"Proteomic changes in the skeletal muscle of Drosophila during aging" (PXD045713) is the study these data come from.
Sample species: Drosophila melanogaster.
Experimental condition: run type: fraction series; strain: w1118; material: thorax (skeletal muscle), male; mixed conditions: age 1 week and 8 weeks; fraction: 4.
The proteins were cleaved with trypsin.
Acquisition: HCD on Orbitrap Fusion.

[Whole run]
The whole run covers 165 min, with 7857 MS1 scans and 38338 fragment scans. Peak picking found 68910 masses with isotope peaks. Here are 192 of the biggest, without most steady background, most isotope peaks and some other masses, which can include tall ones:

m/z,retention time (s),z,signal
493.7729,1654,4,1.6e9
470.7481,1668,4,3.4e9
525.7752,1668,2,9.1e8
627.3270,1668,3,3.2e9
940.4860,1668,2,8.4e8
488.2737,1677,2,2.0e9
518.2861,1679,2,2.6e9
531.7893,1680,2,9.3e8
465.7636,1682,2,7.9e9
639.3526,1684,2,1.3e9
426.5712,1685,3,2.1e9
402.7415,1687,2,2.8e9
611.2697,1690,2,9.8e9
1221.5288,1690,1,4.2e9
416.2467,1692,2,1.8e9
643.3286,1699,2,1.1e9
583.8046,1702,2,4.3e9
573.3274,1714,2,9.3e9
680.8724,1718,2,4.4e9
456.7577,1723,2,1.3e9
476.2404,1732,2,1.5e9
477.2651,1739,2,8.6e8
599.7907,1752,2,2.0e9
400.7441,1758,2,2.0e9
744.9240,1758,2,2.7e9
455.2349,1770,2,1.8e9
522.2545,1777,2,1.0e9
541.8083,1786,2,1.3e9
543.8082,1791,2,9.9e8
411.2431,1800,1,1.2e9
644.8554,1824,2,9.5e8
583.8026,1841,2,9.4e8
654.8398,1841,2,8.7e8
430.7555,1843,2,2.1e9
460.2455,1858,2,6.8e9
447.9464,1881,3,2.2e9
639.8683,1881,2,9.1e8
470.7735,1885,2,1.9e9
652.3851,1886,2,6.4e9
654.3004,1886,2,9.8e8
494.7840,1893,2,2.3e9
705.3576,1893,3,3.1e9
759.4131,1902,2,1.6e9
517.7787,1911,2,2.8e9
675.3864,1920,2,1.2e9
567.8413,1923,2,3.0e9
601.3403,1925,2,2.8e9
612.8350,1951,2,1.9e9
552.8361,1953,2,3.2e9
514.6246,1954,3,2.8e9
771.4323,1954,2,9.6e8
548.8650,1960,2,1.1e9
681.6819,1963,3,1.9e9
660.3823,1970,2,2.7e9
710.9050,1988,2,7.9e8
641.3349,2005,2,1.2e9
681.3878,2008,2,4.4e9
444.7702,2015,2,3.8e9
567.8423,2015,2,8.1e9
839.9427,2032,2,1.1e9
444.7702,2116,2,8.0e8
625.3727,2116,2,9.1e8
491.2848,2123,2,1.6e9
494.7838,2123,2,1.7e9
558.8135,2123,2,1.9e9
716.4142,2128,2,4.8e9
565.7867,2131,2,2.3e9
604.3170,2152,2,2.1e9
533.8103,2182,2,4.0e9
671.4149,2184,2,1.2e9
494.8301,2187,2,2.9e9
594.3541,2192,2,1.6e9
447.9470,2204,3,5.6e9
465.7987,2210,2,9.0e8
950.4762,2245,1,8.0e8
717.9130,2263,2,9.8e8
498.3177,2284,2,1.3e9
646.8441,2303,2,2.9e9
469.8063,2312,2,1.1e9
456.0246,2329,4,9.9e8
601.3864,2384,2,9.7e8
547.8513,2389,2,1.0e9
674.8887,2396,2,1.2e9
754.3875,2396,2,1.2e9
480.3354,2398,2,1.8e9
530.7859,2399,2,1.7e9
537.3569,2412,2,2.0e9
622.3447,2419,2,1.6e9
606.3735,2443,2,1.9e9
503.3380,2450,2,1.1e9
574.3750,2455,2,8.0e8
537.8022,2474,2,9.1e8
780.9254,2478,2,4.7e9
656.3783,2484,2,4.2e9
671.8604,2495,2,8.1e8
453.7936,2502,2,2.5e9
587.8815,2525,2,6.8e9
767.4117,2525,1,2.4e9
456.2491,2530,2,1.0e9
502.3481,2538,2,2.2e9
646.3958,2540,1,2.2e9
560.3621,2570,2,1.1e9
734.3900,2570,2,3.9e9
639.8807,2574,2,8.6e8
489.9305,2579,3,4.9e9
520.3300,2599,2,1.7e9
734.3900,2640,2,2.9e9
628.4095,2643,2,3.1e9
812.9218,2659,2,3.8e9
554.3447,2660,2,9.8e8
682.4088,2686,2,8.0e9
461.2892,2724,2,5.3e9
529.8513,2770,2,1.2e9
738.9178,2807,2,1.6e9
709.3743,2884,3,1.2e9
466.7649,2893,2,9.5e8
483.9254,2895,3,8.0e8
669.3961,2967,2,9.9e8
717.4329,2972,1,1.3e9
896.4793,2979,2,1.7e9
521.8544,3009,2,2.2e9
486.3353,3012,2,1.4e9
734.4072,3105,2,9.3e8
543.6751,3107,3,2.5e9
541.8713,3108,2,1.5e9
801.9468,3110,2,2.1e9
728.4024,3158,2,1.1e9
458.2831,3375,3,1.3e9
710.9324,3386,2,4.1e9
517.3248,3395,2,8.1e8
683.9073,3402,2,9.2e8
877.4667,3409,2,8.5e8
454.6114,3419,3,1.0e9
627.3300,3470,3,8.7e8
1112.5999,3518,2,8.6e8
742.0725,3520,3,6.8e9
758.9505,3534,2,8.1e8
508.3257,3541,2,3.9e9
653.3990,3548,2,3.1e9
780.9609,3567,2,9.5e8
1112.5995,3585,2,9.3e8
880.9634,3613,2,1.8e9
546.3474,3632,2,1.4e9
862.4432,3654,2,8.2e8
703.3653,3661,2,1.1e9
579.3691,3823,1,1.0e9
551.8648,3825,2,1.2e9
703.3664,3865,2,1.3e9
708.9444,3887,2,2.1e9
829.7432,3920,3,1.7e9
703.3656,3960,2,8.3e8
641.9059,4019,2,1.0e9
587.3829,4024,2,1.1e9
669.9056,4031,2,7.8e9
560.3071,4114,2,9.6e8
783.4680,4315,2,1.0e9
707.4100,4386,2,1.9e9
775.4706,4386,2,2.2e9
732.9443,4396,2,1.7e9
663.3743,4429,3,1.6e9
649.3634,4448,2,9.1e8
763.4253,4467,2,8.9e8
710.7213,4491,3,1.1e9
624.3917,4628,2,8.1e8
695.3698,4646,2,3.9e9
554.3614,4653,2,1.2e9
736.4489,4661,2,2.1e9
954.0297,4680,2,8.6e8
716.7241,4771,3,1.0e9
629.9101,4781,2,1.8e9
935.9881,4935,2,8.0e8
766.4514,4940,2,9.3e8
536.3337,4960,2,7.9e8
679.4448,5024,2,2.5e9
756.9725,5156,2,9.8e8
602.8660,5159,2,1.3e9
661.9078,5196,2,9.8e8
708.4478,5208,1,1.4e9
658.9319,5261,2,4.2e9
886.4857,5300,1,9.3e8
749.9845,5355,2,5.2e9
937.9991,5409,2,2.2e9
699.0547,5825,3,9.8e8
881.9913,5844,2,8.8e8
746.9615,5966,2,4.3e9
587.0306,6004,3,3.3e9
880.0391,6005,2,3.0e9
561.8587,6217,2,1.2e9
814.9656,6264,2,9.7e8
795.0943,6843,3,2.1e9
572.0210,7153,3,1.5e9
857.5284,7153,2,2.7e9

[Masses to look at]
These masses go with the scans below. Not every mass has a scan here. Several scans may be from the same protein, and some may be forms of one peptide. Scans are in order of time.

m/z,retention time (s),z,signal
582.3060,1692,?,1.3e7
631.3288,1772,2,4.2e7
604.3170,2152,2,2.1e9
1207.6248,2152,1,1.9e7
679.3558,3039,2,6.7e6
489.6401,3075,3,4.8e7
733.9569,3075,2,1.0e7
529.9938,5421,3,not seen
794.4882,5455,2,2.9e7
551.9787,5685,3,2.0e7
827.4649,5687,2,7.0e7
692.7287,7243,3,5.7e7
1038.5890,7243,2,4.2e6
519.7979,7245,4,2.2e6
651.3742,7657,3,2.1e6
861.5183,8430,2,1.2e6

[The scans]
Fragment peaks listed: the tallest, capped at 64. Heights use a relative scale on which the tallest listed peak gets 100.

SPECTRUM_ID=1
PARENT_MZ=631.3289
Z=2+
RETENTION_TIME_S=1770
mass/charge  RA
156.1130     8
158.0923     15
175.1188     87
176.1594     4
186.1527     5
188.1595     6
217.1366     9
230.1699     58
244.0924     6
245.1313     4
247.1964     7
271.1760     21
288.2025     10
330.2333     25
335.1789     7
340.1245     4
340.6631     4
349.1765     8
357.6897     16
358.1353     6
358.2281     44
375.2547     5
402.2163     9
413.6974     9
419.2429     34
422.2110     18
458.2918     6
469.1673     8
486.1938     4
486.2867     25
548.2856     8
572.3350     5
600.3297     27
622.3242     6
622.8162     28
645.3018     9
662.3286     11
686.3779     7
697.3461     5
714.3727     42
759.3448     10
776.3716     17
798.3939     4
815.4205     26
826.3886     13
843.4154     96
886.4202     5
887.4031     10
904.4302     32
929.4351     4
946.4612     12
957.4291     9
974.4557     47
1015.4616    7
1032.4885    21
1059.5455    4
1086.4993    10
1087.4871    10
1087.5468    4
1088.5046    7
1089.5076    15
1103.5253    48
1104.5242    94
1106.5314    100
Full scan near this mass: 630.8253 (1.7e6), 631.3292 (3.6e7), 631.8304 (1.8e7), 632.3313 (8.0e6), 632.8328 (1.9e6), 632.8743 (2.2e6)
Marked peaks: 175.1188 y1 | 288.2025 y2 | 419.2429 y3 | 548.2856 y4 | 662.3286 y5 | 776.3716 y6 | 904.4302 y7 | 358.2281 b1 | 486.2867 b2 | 600.3297 b3 | 714.3727 b4 | 843.4154 b5 | 974.4557 b6 | 1087.5468 b7 | 158.0923 y1-NH3 | 271.1760 y2-NH3 | 402.2163 y3-NH3 | 645.3018 y5-NH3 | 759.3448 y6-NH3 | 886.4202 y7-H2O | 887.4031 y7-NH3 | 697.3461 b4-NH3 | 826.3886 b5-NH3 | 957.4291 b6-NH3 | 330.2333 a1 | 458.2918 a2 | 572.3350 a3 | 686.3779 a4 | 815.4205 a5 | 946.4612 a6 | 1059.5455 a7 | 622.3242 precursor-H2O 2+ | 622.8162 precursor-NH3 2+ | 217.1366 internal ML-CO | 244.0924 internal NE | 245.1313 internal ML | 340.1245 internal NNE-H2O | 358.1353 internal NNE | 486.1938 internal QNNE | 230.1699 whole tag
Hits:
- [TMT6plex]-QQNNEMLR [99%]
From: Alpha-actinin, sarcomeric (Actn, P18091)

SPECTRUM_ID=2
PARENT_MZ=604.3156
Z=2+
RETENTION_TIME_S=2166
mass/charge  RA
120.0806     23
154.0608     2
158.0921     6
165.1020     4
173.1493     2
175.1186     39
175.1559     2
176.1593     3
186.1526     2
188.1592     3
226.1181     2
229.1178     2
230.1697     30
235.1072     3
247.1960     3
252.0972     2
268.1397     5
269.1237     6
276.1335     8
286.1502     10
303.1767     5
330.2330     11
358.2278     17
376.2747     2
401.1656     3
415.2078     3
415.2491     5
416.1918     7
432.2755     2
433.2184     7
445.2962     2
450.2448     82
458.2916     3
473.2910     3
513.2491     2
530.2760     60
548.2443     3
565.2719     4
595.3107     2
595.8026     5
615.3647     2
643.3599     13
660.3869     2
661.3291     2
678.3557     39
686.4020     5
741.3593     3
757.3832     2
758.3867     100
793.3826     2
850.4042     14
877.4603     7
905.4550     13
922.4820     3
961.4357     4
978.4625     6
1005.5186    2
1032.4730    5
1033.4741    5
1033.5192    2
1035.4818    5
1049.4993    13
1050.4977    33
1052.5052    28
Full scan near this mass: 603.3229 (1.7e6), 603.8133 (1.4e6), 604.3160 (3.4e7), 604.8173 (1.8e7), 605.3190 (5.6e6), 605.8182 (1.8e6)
Marked peaks: 175.1186 y1 | 303.1767 y2 | 450.2448 y3 | 565.2719 y4 | 678.3557 y5 | 793.3826 y6 | 850.4042 y7 | 358.2278 b1 | 415.2491 b2 | 530.2760 b3 | 643.3599 b4 | 758.3867 b5 | 905.4550 b6 | 1033.5192 b7 | 158.0921 y1-NH3 | 286.1502 y2-NH3 | 433.2184 y3-NH3 | 548.2443 y4-NH3 | 661.3291 y5-NH3 | 513.2491 b3-NH3 | 741.3593 b5-NH3 | 330.2330 a1 | 615.3647 a4 | 877.4603 a6 | 1005.5186 a7 | 595.3107 precursor-H2O 2+ | 595.8026 precursor-NH3 2+ | 229.1178 internal DL | 276.1335 internal FQ | 401.1656 internal GDLD | 120.0806 Imm-F | 230.1697 whole tag
Hits:
- [TMT6plex]-QGDLDFQR [99%]
From: Alpha-actinin, sarcomeric (Actn, P18091)

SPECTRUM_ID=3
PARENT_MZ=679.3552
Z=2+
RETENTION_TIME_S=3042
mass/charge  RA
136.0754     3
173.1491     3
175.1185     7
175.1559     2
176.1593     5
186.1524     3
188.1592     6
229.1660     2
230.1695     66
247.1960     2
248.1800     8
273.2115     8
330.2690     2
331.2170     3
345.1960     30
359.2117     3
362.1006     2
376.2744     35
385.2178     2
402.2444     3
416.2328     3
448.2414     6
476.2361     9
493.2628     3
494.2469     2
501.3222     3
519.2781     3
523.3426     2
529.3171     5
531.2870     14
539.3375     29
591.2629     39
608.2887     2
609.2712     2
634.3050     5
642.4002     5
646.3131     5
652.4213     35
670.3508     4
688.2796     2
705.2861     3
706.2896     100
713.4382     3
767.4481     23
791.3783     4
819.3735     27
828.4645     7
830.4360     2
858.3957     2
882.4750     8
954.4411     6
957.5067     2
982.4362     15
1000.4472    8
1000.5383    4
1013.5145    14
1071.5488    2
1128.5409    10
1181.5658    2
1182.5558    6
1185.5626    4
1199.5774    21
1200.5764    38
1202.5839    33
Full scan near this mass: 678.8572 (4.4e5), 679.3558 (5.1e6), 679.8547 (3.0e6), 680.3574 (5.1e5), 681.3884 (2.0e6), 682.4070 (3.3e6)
Marked peaks: 376.2744 y1 | 539.3375 y2 | 652.4213 y3 | 767.4481 y4 | 882.4750 y5 | 1013.5145 y6 | 345.1960 b1 | 476.2361 b2 | 591.2629 b3 | 706.2896 b4 | 819.3735 b5 | 982.4362 b6 | 688.2796 b4-H2O | 448.2414 a2 | 791.3783 a5 | 954.4411 a6 | 670.3508 precursor-H2O 2+ | 362.1006 internal MDD | 136.0754 Imm-Y | 230.1695 whole tag
Hits:
- [TMT6plex]-DMDDIYK[TMT6plex] [99%]
From: CLIP-associating protein (chb, Q9NBD7)

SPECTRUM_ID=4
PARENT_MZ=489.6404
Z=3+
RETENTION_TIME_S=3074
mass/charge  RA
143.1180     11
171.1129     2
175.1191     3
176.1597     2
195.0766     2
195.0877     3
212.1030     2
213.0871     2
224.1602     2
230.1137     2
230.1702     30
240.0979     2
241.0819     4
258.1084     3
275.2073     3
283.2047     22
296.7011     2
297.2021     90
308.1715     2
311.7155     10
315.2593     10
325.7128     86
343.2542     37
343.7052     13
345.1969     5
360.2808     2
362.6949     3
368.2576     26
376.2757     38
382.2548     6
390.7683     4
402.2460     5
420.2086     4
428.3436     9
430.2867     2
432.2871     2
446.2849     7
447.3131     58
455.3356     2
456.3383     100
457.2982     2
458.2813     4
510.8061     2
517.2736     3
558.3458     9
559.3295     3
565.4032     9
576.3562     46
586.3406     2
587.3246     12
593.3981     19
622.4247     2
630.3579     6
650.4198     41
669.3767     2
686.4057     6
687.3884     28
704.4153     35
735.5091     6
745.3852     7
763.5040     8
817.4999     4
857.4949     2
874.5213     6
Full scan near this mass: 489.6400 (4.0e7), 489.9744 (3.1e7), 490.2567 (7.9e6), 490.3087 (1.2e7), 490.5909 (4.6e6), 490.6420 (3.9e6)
Marked peaks: 376.2757 y1 | 447.3131 y2 | 224.1602 y2 2+ | 576.3562 y3 | 704.4153 y4 | 817.4999 y5 | 874.5213 y6 | 343.2542 b1 | 456.3383 b2 | 593.3981 b3 | 297.2021 b3 2+ | 650.4198 b4 | 325.7128 b4 2+ | 763.5040 b5 | 382.2548 b5 2+ | 446.2849 b6 2+ | 510.8061 b7 2+ | 430.2867 y2-NH3 | 558.3458 y3-H2O | 559.3295 y3-NH3 | 686.4057 y4-H2O | 687.3884 y4-NH3 | 343.7052 y4-H2O 2+ | 857.4949 y6-NH3 | 315.2593 a1 | 428.3436 a2 | 565.4032 a3 | 622.4247 a4 | 735.5091 a5 | 143.1180 internal GI-CO | 171.1129 internal GI | 195.0877 internal HG | 230.1137 internal QE-CO | 240.0979 internal QE-H2O | 258.1084 internal QE | 308.1715 internal LHG | 230.1702 whole tag
Hits:
- [TMT6plex]-LLHGIQEAK[TMT6plex] [99%]
From: Glycerate kinase (Glyctk, Q9VQC4)

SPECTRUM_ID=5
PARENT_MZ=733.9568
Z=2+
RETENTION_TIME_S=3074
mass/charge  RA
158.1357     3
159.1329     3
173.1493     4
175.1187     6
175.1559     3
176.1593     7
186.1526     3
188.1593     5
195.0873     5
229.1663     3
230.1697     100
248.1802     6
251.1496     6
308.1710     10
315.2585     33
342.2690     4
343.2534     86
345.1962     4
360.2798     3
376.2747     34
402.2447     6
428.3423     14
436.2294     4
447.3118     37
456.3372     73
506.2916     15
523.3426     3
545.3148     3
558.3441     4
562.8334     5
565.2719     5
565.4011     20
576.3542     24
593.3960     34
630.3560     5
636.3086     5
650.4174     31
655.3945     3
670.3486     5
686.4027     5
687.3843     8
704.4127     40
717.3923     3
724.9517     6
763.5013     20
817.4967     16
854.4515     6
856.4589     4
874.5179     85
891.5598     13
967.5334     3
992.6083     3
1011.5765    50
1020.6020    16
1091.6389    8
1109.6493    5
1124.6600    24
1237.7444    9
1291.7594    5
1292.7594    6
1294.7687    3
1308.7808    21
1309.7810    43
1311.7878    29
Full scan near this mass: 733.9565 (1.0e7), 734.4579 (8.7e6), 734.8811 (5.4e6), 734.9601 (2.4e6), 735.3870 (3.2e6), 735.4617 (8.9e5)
The same neutral mass as scan 4, in a different charge state and at about the same time. Shared peaks include scan 4's b4, b5, y1, y2, y3, y4, y5 and y6.
Marked peaks: 376.2747 y1 | 447.3118 y2 | 576.3542 y3 | 704.4127 y4 | 817.4967 y5 | 874.5179 y6 | 1011.5765 y7 | 506.2916 y7 2+ | 1124.6600 y8 | 562.8334 y8 2+ | 343.2534 b1 | 456.3372 b2 | 593.3960 b3 | 650.4174 b4 | 763.5013 b5 | 891.5598 b6 | 1020.6020 b7 | 1091.6389 b8 | 558.3441 y3-H2O | 686.4027 y4-H2O | 687.3843 y4-NH3 | 315.2585 a1 | 428.3423 a2 | 565.4011 a3 | 992.6083 a7 | 724.9517 precursor-H2O 2+ | 195.0873 internal HG | 251.1496 internal LH | 308.1710 internal LHG | 436.2294 internal HGIQ | 230.1697 whole tag
Hits:
- [TMT6plex]-LLHGIQEAK[TMT6plex] [99%]
From: Glycerate kinase (Glyctk, Q9VQC4)

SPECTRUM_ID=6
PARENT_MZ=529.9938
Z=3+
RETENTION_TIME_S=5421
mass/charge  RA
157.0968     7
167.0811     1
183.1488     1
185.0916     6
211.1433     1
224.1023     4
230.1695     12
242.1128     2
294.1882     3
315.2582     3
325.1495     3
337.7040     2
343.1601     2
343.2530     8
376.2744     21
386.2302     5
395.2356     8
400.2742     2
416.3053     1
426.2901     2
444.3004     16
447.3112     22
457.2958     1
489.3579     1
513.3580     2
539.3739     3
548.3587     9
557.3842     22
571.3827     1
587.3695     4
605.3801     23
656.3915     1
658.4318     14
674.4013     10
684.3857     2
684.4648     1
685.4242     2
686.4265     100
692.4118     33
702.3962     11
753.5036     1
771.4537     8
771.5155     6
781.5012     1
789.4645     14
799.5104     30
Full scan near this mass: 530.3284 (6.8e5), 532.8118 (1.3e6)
Marked peaks: 376.2744 y1 | 447.3112 y2 | 548.3587 y3 | 605.3801 y4 | 692.4118 y5 | 789.4645 y6 | 395.2356 y6 2+ | 343.2530 b1 | 444.3004 b2 | 557.3842 b3 | 686.4265 b4 | 799.5104 b5 | 587.3695 y4-H2O | 294.1882 y4-H2O 2+ | 674.4013 y5-H2O | 337.7040 y5-H2O 2+ | 771.4537 y6-H2O | 386.2302 y6-H2O 2+ | 426.2901 b2-H2O | 539.3739 b3-H2O | 781.5012 b5-H2O | 315.2582 a1 | 416.3053 a2 | 658.4318 a4 | 771.5155 a5 | 157.0968 internal PS-CO | 167.0811 internal PS-H2O | 183.1488 internal LP-CO | 185.0916 internal PS | 211.1433 internal LP | 224.1023 internal PSG-H2O | 242.1128 internal PSG | 343.1601 internal PSGT | 230.1695 whole tag
Hits:
- [TMT6plex]-LTLELPSGTAK[TMT6plex] [99%]
From: Leukotriene A(4) hydrolase (pepCG10602, Q9VJ39)

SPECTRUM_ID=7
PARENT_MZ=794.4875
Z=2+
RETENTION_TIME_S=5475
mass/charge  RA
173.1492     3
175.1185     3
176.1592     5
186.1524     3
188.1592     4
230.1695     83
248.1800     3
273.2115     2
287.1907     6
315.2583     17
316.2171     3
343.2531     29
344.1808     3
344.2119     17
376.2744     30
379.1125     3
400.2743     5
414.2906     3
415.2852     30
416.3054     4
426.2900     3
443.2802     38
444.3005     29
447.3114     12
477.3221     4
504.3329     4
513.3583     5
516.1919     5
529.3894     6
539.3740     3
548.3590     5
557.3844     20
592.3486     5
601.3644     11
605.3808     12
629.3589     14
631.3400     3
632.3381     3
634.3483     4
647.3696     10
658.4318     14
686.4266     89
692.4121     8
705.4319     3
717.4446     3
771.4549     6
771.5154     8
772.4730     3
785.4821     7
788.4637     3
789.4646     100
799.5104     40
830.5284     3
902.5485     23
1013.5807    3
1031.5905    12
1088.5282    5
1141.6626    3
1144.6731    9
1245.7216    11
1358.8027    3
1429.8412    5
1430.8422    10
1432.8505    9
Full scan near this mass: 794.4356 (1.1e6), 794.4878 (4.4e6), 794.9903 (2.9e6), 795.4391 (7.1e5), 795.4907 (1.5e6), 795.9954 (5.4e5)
The same neutral mass as scan 6, at another charge. The peaks in common include that scan's b4, b5, y1, y2, y3, y4, y5 and y6.
Marked peaks: 376.2744 y1 | 447.3114 y2 | 548.3590 y3 | 605.3808 y4 | 692.4121 y5 | 789.4646 y6 | 902.5485 y7 | 1031.5905 y8 | 1144.6731 y9 | 1245.7216 y10 | 343.2531 b1 | 444.3005 b2 | 557.3844 b3 | 686.4266 b4 | 799.5104 b5 | 1141.6626 b9 | 771.4549 y6-H2O | 1013.5807 y8-H2O | 426.2900 b2-H2O | 539.3740 b3-H2O | 315.2583 a1 | 416.3054 a2 | 529.3894 a3 | 658.4318 a4 | 771.5154 a5 | 785.4821 precursor-H2O 2+ | 344.1808 internal TLE | 230.1695 whole tag
Hits:
- [TMT6plex]-LTLELPSGTAK[TMT6plex] [99%]
From: Leukotriene A(4) hydrolase (pepCG10602, Q9VJ39)

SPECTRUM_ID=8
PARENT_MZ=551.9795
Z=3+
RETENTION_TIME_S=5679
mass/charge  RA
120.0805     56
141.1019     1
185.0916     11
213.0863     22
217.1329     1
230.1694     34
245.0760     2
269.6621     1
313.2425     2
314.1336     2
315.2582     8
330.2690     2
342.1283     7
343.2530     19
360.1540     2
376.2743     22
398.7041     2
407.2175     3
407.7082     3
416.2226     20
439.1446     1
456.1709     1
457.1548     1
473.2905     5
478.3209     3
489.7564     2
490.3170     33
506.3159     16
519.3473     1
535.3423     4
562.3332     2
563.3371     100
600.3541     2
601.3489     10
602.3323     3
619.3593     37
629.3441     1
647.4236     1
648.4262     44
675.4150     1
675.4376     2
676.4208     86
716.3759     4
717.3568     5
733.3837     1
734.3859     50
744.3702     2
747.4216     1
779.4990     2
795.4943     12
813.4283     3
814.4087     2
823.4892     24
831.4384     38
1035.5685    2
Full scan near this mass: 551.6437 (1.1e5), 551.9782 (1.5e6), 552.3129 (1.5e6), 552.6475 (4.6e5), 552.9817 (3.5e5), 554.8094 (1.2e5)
Marked peaks: 376.2743 y1 | 490.3170 y2 | 619.3593 y3 | 734.3859 y4 | 831.4384 y5 | 416.2226 y5 2+ | 489.7564 y6 2+ | 343.2530 b1 | 506.3159 b2 | 563.3371 b3 | 676.4208 b4 | 823.4892 b5 | 1035.5685 b7 | 473.2905 y2-NH3 | 601.3489 y3-H2O | 602.3323 y3-NH3 | 716.3759 y4-H2O | 717.3568 y4-NH3 | 813.4283 y5-H2O | 814.4087 y5-NH3 | 407.2175 y5-H2O 2+ | 407.7082 y5-NH3 2+ | 315.2582 a1 | 478.3209 a2 | 535.3423 a3 | 648.4262 a4 | 795.4943 a5 | 185.0916 internal PD-CO | 213.0863 internal PD | 245.0760 internal DE | 342.1283 internal PDE | 360.1540 internal FPD | 456.1709 internal PDEN | 120.0805 Imm-F | 230.1694 whole tag
Hits:
- [TMT6plex]-LYGIFPDENK[TMT6plex] [99%]
From: Gasp, isoform A (Gasp, Q9VNL0)

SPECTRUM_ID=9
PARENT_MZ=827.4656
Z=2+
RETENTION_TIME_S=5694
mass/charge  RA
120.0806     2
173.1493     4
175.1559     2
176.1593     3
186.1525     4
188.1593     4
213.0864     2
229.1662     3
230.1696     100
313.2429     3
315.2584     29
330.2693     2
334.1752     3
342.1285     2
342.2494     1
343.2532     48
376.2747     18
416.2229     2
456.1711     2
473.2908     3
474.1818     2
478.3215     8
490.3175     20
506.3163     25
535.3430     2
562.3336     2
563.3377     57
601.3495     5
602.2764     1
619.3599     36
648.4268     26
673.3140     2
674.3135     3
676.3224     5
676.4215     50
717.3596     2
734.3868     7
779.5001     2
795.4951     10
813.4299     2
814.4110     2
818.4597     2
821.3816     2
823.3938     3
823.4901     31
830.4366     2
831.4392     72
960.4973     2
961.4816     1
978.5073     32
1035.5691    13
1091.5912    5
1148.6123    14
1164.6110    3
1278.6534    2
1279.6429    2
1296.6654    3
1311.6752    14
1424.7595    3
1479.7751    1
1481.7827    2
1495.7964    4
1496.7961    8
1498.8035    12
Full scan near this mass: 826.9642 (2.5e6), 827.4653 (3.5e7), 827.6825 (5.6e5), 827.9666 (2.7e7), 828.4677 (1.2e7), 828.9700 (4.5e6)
Same neutral mass as scan 8, in a different charge state and at about the same time. Shared peaks include scan 8's b5, b7, y1, y2, y3, y4, y5 and y5 2+.
Marked peaks: 376.2747 y1 | 490.3175 y2 | 619.3599 y3 | 734.3868 y4 | 831.4392 y5 | 416.2229 y5 2+ | 978.5073 y6 | 1091.5912 y7 | 1148.6123 y8 | 1311.6752 y9 | 343.2532 b1 | 506.3163 b2 | 563.3377 b3 | 676.4215 b4 | 823.4901 b5 | 1035.5691 b7 | 1164.6110 b8 | 1278.6534 b9 | 473.2908 y2-NH3 | 601.3495 y3-H2O | 717.3596 y4-NH3 | 813.4299 y5-H2O | 814.4110 y5-NH3 | 960.4973 y6-H2O | 961.4816 y6-NH3 | 315.2584 a1 | 478.3215 a2 | 535.3430 a3 | 648.4268 a4 | 795.4951 a5 | 818.4597 precursor-H2O 2+ | 213.0864 internal PD | 334.1752 internal YGI | 342.1285 internal PDE | 456.1711 internal PDEN | 120.0806 Imm-F | 230.1696 whole tag
Hits:
- [TMT6plex]-LYGIFPDENK[TMT6plex] [99%]
From: Gasp, isoform A (Gasp, Q9VNL0)

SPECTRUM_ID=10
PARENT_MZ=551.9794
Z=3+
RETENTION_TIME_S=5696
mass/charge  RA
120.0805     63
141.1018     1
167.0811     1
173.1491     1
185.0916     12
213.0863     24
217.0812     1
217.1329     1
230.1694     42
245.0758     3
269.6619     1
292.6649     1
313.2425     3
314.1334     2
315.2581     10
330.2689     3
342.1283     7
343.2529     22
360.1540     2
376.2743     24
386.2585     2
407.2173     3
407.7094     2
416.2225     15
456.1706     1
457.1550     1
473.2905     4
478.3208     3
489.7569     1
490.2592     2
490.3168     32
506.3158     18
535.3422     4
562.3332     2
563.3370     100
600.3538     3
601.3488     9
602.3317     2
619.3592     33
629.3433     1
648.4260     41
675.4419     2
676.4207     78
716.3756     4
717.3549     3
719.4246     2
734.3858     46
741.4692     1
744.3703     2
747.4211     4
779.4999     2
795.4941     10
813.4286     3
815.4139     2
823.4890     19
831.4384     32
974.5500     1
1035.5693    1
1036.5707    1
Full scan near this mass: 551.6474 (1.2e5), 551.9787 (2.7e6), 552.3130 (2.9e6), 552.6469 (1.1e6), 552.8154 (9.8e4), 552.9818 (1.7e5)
Same neutral mass as scan 9, in a different charge state and at about the same time. Shared peaks include that scan's b5, b7, y1, y2, y3, y4, y5 and y5 2+.
Marked peaks: 376.2743 y1 | 490.3168 y2 | 619.3592 y3 | 734.3858 y4 | 831.4384 y5 | 416.2225 y5 2+ | 489.7569 y6 2+ | 343.2529 b1 | 506.3158 b2 | 563.3370 b3 | 676.4207 b4 | 823.4890 b5 | 1035.5693 b7 | 473.2905 y2-NH3 | 601.3488 y3-H2O | 602.3317 y3-NH3 | 716.3756 y4-H2O | 717.3549 y4-NH3 | 813.4286 y5-H2O | 407.2173 y5-H2O 2+ | 407.7094 y5-NH3 2+ | 315.2581 a1 | 478.3208 a2 | 535.3422 a3 | 648.4260 a4 | 795.4941 a5 | 185.0916 internal PD-CO | 213.0863 internal PD | 217.0812 internal DE-CO | 245.0758 internal DE | 342.1283 internal PDE | 360.1540 internal FPD | 456.1706 internal PDEN | 120.0805 Imm-F | 230.1694 whole tag | 1036.5707 b7 M+1
Hits:
- [TMT6plex]-LYGIFPDENK[TMT6plex] [99%]
From: Gasp, isoform A (Gasp, Q9VNL0)

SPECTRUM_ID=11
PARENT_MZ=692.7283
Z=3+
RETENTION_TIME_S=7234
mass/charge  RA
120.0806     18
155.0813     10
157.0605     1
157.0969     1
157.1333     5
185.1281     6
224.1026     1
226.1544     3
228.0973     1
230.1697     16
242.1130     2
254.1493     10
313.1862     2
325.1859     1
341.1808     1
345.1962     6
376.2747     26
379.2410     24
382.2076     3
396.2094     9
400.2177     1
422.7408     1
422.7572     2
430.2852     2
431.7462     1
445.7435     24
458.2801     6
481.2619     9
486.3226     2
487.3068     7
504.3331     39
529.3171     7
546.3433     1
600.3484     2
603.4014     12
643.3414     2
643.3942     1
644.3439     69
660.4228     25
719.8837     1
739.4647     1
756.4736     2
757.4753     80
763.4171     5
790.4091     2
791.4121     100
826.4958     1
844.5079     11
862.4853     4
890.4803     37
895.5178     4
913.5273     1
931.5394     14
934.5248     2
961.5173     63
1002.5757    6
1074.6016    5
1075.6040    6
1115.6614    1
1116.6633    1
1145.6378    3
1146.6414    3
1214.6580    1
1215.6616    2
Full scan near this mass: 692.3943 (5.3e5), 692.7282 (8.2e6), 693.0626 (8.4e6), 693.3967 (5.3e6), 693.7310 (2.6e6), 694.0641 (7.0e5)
Marked peaks: 376.2747 y1 | 504.3331 y2 | 603.4014 y3 | 660.4228 y4 | 757.4753 y5 | 379.2410 y5 2+ | 844.5079 y6 | 422.7572 y6 2+ | 931.5394 y7 | 1002.5757 y8 | 1115.6614 y9 | 345.1962 b1 | 458.2801 b2 | 529.3171 b3 | 644.3439 b4 | 791.4121 b5 | 890.4803 b6 | 961.5173 b7 | 1074.6016 b8 | 1145.6378 b9 | 486.3226 y2-H2O | 487.3068 y2-NH3 | 826.4958 y6-H2O | 913.5273 y7-H2O | 1214.6580 b10-H2O | 430.2852 a2 | 763.4171 a5 | 862.4853 a6 | 155.0813 internal PG | 157.0969 internal GV | 157.1333 internal IA-CO | 185.1281 internal IA | 224.1026 internal SPG-H2O | 242.1130 internal SPG | 254.1493 internal PGV | 341.1808 internal SPGV | 382.2076 internal PGVQ | 120.0806 Imm-F | 230.1697 whole tag | 1075.6040 b8 M+1 | 1116.6633 y9 M+1 | 1146.6414 b9 M+1 | 1215.6616 b10-H2O M+1
Hits:
- [TMT6plex]-DIADFVALASSPGVQK[TMT6plex] [99%]
From: Enoyl-CoA delta isomerase 1, mitochondrial (Dmel\CG4594, Q9VL67)

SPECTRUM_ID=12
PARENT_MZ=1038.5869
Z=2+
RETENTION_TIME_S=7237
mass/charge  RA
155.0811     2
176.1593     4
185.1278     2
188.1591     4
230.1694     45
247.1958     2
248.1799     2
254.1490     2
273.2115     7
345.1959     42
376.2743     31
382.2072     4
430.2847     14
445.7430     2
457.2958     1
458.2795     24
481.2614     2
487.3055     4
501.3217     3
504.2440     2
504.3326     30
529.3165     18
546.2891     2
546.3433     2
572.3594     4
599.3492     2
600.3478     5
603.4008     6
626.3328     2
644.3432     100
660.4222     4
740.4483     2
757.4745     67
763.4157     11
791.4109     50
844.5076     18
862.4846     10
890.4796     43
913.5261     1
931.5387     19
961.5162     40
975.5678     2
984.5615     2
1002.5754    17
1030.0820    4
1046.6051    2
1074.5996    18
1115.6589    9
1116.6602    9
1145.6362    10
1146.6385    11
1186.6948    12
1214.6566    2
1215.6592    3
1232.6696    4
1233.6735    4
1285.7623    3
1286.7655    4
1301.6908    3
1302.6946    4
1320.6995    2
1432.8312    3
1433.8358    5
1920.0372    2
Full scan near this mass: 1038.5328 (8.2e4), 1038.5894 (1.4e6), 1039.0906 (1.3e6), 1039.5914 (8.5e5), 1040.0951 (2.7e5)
Same neutral mass as scan 11, at another charge and at about the same time. Recurring here: that scan's y2, y3, y4, y5, y6, y7, y8 and y9.
Marked peaks: 376.2743 y1 | 504.3326 y2 | 603.4008 y3 | 660.4222 y4 | 757.4745 y5 | 844.5076 y6 | 931.5387 y7 | 1002.5754 y8 | 1115.6589 y9 | 1186.6948 y10 | 1285.7623 y11 | 1432.8312 y12 | 345.1959 b1 | 458.2795 b2 | 529.3165 b3 | 644.3432 b4 | 791.4109 b5 | 890.4796 b6 | 961.5162 b7 | 1074.5996 b8 | 1145.6362 b9 | 1232.6696 b10 | 487.3055 y2-NH3 | 740.4483 y5-NH3 | 913.5261 y7-H2O | 984.5615 y8-H2O | 626.3328 b4-H2O | 1214.6566 b10-H2O | 1301.6908 b11-H2O | 430.2847 a2 | 501.3217 a3 | 763.4157 a5 | 862.4846 a6 | 1046.6051 a8 | 1030.0820 precursor-NH3 2+ | 155.0811 internal PG | 185.1278 internal IA | 254.1490 internal PGV | 382.2072 internal PGVQ | 230.1694 whole tag | 1116.6602 y9 M+1 | 1146.6385 b9 M+1 | 1215.6592 b10-H2O M+1 | 1233.6735 b10 M+1 | 1286.7655 y11 M+1 | 1302.6946 b11-H2O M+1 | 1433.8358 y12 M+1
Hits:
- [TMT6plex]-DIADFVALASSPGVQK[TMT6plex] [99%]
From: Enoyl-CoA delta isomerase 1, mitochondrial (Dmel\CG4594, Q9VL67)

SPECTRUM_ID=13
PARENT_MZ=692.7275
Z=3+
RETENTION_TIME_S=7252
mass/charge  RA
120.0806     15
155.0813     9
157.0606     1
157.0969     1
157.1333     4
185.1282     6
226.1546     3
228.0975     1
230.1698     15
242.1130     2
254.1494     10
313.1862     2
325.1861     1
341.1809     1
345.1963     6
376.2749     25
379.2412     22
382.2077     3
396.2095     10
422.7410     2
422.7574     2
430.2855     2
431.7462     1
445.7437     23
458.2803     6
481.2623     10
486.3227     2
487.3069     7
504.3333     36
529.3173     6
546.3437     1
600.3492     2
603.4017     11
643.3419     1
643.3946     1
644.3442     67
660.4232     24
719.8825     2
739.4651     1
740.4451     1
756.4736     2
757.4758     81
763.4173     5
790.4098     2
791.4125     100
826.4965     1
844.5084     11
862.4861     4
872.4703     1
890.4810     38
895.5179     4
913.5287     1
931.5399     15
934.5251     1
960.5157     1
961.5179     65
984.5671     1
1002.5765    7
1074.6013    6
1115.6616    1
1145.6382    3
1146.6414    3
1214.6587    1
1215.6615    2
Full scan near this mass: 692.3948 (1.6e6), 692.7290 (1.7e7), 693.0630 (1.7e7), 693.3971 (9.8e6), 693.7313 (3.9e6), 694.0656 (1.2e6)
Same neutral mass as scan 12, at another charge and at about the same time. Shared peaks include scan 12's y2, y3, y4, y5, y6, y7, y8 and y9.
Marked peaks: 376.2749 y1 | 504.3333 y2 | 603.4017 y3 | 660.4232 y4 | 757.4758 y5 | 379.2412 y5 2+ | 844.5084 y6 | 422.7574 y6 2+ | 931.5399 y7 | 1002.5765 y8 | 1115.6616 y9 | 345.1963 b1 | 458.2803 b2 | 529.3173 b3 | 644.3442 b4 | 791.4125 b5 | 890.4810 b6 | 961.5179 b7 | 1074.6013 b8 | 1145.6382 b9 | 486.3227 y2-H2O | 487.3069 y2-NH3 | 740.4451 y5-NH3 | 826.4965 y6-H2O | 913.5287 y7-H2O | 984.5671 y8-H2O | 872.4703 b6-H2O | 1214.6587 b10-H2O | 430.2855 a2 | 763.4173 a5 | 862.4861 a6 | 155.0813 internal PG | 157.0969 internal GV | 157.1333 internal IA-CO | 185.1282 internal IA | 242.1130 internal SPG | 254.1494 internal PGV | 341.1809 internal SPGV | 382.2077 internal PGVQ | 120.0806 Imm-F | 230.1698 whole tag | 1146.6414 b9 M+1 | 1215.6615 b10-H2O M+1
Hits:
- [TMT6plex]-DIADFVALASSPGVQK[TMT6plex] [99%]
From: Enoyl-CoA delta isomerase 1, mitochondrial (Dmel\CG4594, Q9VL67)

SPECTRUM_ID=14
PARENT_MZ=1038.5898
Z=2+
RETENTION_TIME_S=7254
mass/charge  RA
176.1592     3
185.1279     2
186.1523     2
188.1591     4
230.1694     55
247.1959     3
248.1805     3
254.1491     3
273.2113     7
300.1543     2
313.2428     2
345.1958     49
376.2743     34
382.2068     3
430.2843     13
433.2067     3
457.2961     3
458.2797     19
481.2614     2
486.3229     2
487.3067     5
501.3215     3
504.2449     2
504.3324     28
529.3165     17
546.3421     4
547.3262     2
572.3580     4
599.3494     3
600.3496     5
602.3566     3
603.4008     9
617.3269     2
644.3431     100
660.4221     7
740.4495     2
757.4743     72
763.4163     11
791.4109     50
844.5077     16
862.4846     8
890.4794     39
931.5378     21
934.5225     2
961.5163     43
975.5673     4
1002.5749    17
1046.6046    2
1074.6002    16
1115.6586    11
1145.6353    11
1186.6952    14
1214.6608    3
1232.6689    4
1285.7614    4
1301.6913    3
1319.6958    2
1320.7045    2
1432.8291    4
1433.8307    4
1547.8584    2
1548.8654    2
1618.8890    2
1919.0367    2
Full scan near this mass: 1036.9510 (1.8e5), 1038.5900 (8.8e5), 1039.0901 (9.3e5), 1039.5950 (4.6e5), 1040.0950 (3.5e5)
The same neutral mass as scan 11, in a different charge state and at about the same time. The peaks in common include that scan's y2, y3, y4, y5, y6, y7, y8 and y9.
Marked peaks: 376.2743 y1 | 504.3324 y2 | 603.4008 y3 | 660.4221 y4 | 757.4743 y5 | 844.5077 y6 | 931.5378 y7 | 1002.5749 y8 | 1115.6586 y9 | 1186.6952 y10 | 1285.7614 y11 | 1432.8291 y12 | 1547.8584 y13 | 1618.8890 y14 | 345.1958 b1 | 458.2797 b2 | 529.3165 b3 | 644.3431 b4 | 791.4109 b5 | 890.4794 b6 | 961.5163 b7 | 1074.6002 b8 | 1145.6353 b9 | 1232.6689 b10 | 1319.6958 b11 | 486.3229 y2-H2O | 487.3067 y2-NH3 | 740.4495 y5-NH3 | 1214.6608 b10-H2O | 1301.6913 b11-H2O | 430.2843 a2 | 501.3215 a3 | 763.4163 a5 | 862.4846 a6 | 1046.6046 a8 | 185.1279 internal IA | 254.1491 internal PGV | 300.1543 internal IAD | 382.2068 internal PGVQ | 433.2067 internal ADFV | 230.1694 whole tag | 1320.7045 b11 M+1 | 1433.8307 y12 M+1 | 1548.8654 y13 M+1
Hits:
- [TMT6plex]-DIADFVALASSPGVQK[TMT6plex] [99%]
From: Enoyl-CoA delta isomerase 1, mitochondrial (Dmel\CG4594, Q9VL67)

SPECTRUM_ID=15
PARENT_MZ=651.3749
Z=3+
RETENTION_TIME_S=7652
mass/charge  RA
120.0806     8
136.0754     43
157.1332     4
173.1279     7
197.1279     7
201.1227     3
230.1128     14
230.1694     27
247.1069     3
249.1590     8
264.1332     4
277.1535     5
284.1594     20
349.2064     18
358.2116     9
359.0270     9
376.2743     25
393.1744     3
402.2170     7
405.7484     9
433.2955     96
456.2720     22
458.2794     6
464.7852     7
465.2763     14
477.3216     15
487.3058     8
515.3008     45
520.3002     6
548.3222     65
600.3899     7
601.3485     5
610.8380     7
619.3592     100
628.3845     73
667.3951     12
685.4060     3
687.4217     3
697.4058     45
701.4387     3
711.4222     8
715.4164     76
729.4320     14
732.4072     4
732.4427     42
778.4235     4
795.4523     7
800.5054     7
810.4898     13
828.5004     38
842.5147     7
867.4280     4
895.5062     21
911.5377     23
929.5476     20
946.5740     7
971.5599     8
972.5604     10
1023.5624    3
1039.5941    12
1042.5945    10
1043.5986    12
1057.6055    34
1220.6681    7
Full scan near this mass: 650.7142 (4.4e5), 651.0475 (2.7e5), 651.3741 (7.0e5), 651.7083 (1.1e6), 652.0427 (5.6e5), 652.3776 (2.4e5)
Marked peaks: 376.2743 y1 | 433.2955 y2 | 548.3222 y3 | 619.3592 y4 | 732.4427 y5 | 895.5062 y6 | 1023.5624 y7 | 402.2170 b2 | 515.3008 b3 | 628.3845 b4 | 715.4164 b5 | 828.5004 b6 | 929.5476 b7 | 1057.6055 b8 | 1220.6681 b9 | 601.3485 y4-H2O | 358.2116 y5-NH3 2+ | 610.8380 y9-NH3 2+ | 795.4523 y13-H2O 2+ | 697.4058 b5-H2O | 810.4898 b6-H2O | 911.5377 b7-H2O | 1039.5941 b8-H2O | 487.3058 a3 | 600.3899 a4 | 687.4217 a5 | 800.5054 a6 | 173.1279 internal IS-CO | 201.1227 internal IS | 230.1128 internal TQ | 249.1590 internal YL-CO | 277.1535 internal YL | 393.1744 internal TQY | 136.0754 Imm-Y | 230.1694 whole tag
Hits:
- [TMT6plex]-DGLISLTQYLADGK[TMT6plex] [99%]
From: CLIP-associating protein (chb, Q9NBD7)

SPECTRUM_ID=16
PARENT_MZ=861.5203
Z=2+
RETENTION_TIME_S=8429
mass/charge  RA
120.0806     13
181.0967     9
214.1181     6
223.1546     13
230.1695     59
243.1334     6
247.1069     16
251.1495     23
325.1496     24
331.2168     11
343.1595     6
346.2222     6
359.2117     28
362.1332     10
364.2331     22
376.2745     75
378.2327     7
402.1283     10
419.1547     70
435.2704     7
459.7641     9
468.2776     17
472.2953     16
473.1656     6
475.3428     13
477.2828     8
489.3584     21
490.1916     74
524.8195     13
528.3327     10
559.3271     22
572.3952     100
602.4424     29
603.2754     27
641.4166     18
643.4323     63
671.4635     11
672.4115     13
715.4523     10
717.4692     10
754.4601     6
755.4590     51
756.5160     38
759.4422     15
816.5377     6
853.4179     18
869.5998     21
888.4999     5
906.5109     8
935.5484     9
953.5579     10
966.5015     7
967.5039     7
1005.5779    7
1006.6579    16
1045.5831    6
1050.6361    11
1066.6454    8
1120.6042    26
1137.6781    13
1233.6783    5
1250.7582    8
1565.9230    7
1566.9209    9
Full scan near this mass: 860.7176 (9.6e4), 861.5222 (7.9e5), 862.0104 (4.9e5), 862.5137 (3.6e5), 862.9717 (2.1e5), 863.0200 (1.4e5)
Marked peaks: 376.2745 y1 | 489.3584 y2 | 602.4424 y3 | 717.4692 y4 | 816.5377 y5 | 1050.6361 y7 | 1250.7582 y9 | 359.2117 b1 | 472.2953 b2 | 559.3271 b3 | 672.4115 b4 | 759.4422 b5 | 906.5109 b6 | 1005.5779 b7 | 1120.6042 b8 | 1233.6783 b9 | 888.4999 b6-H2O | 331.2168 a1 | 120.0806 Imm-F | 230.1695 whole tag
Hits:
- [TMT6plex]-ELSLSFVDILK[TMT6plex] [90%]
From: CLIP-associating protein (chb, Q9NBD7)

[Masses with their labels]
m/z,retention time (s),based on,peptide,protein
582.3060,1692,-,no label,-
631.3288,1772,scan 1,[TMT6plex]-QQNNEMLR,Actn
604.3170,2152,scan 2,[TMT6plex]-QGDLDFQR,Actn
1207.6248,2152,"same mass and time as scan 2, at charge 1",[TMT6plex]-QGDLDFQR,Actn
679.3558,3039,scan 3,[TMT6plex]-DMDDIYK[TMT6plex],chb
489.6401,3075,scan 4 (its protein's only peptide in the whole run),[TMT6plex]-LLHGIQEAK[TMT6plex],Glyctk (rests on one peptide)
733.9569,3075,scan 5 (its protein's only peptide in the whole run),[TMT6plex]-LLHGIQEAK[TMT6plex],Glyctk (rests on one peptide)
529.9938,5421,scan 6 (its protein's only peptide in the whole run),[TMT6plex]-LTLELPSGTAK[TMT6plex],Leukotriene A(4) hydrolase (Q9VJ39) (rests on one peptide)
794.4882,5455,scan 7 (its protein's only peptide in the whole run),[TMT6plex]-LTLELPSGTAK[TMT6plex],Leukotriene A(4) hydrolase (Q9VJ39) (rests on one peptide)
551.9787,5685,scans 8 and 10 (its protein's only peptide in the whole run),[TMT6plex]-LYGIFPDENK[TMT6plex],Gasp (rests on one peptide)
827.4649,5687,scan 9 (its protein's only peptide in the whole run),[TMT6plex]-LYGIFPDENK[TMT6plex],Gasp (rests on one peptide)
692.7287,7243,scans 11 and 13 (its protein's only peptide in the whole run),[TMT6plex]-DIADFVALASSPGVQK[TMT6plex],"Enoyl-CoA delta isomerase 1, mitochondrial (Q9VL67) (rests on one peptide)"
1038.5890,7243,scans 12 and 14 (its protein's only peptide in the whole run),[TMT6plex]-DIADFVALASSPGVQK[TMT6plex],"Enoyl-CoA delta isomerase 1, mitochondrial (Q9VL67) (rests on one peptide)"
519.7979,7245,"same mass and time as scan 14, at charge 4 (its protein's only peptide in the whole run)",[TMT6plex]-DIADFVALASSPGVQK[TMT6plex],"Enoyl-CoA delta isomerase 1, mitochondrial (Q9VL67) (rests on one peptide)"
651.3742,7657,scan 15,[TMT6plex]-DGLISLTQYLADGK[TMT6plex],chb
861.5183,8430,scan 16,[TMT6plex]-ELSLSFVDILK[TMT6plex],chb

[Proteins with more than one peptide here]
- Scans 1 and 2: 2 peptides of Alpha-actinin, sarcomeric (Actn, P18091). These scans cover residues 657-664 and 819-826 of its 924 residues.
- Scans 3, 15 and 16: 3 peptides of CLIP-associating protein (chb, Q9NBD7). These scans cover residues 315-321, 365-375 and 857-870 of its 1491 residues.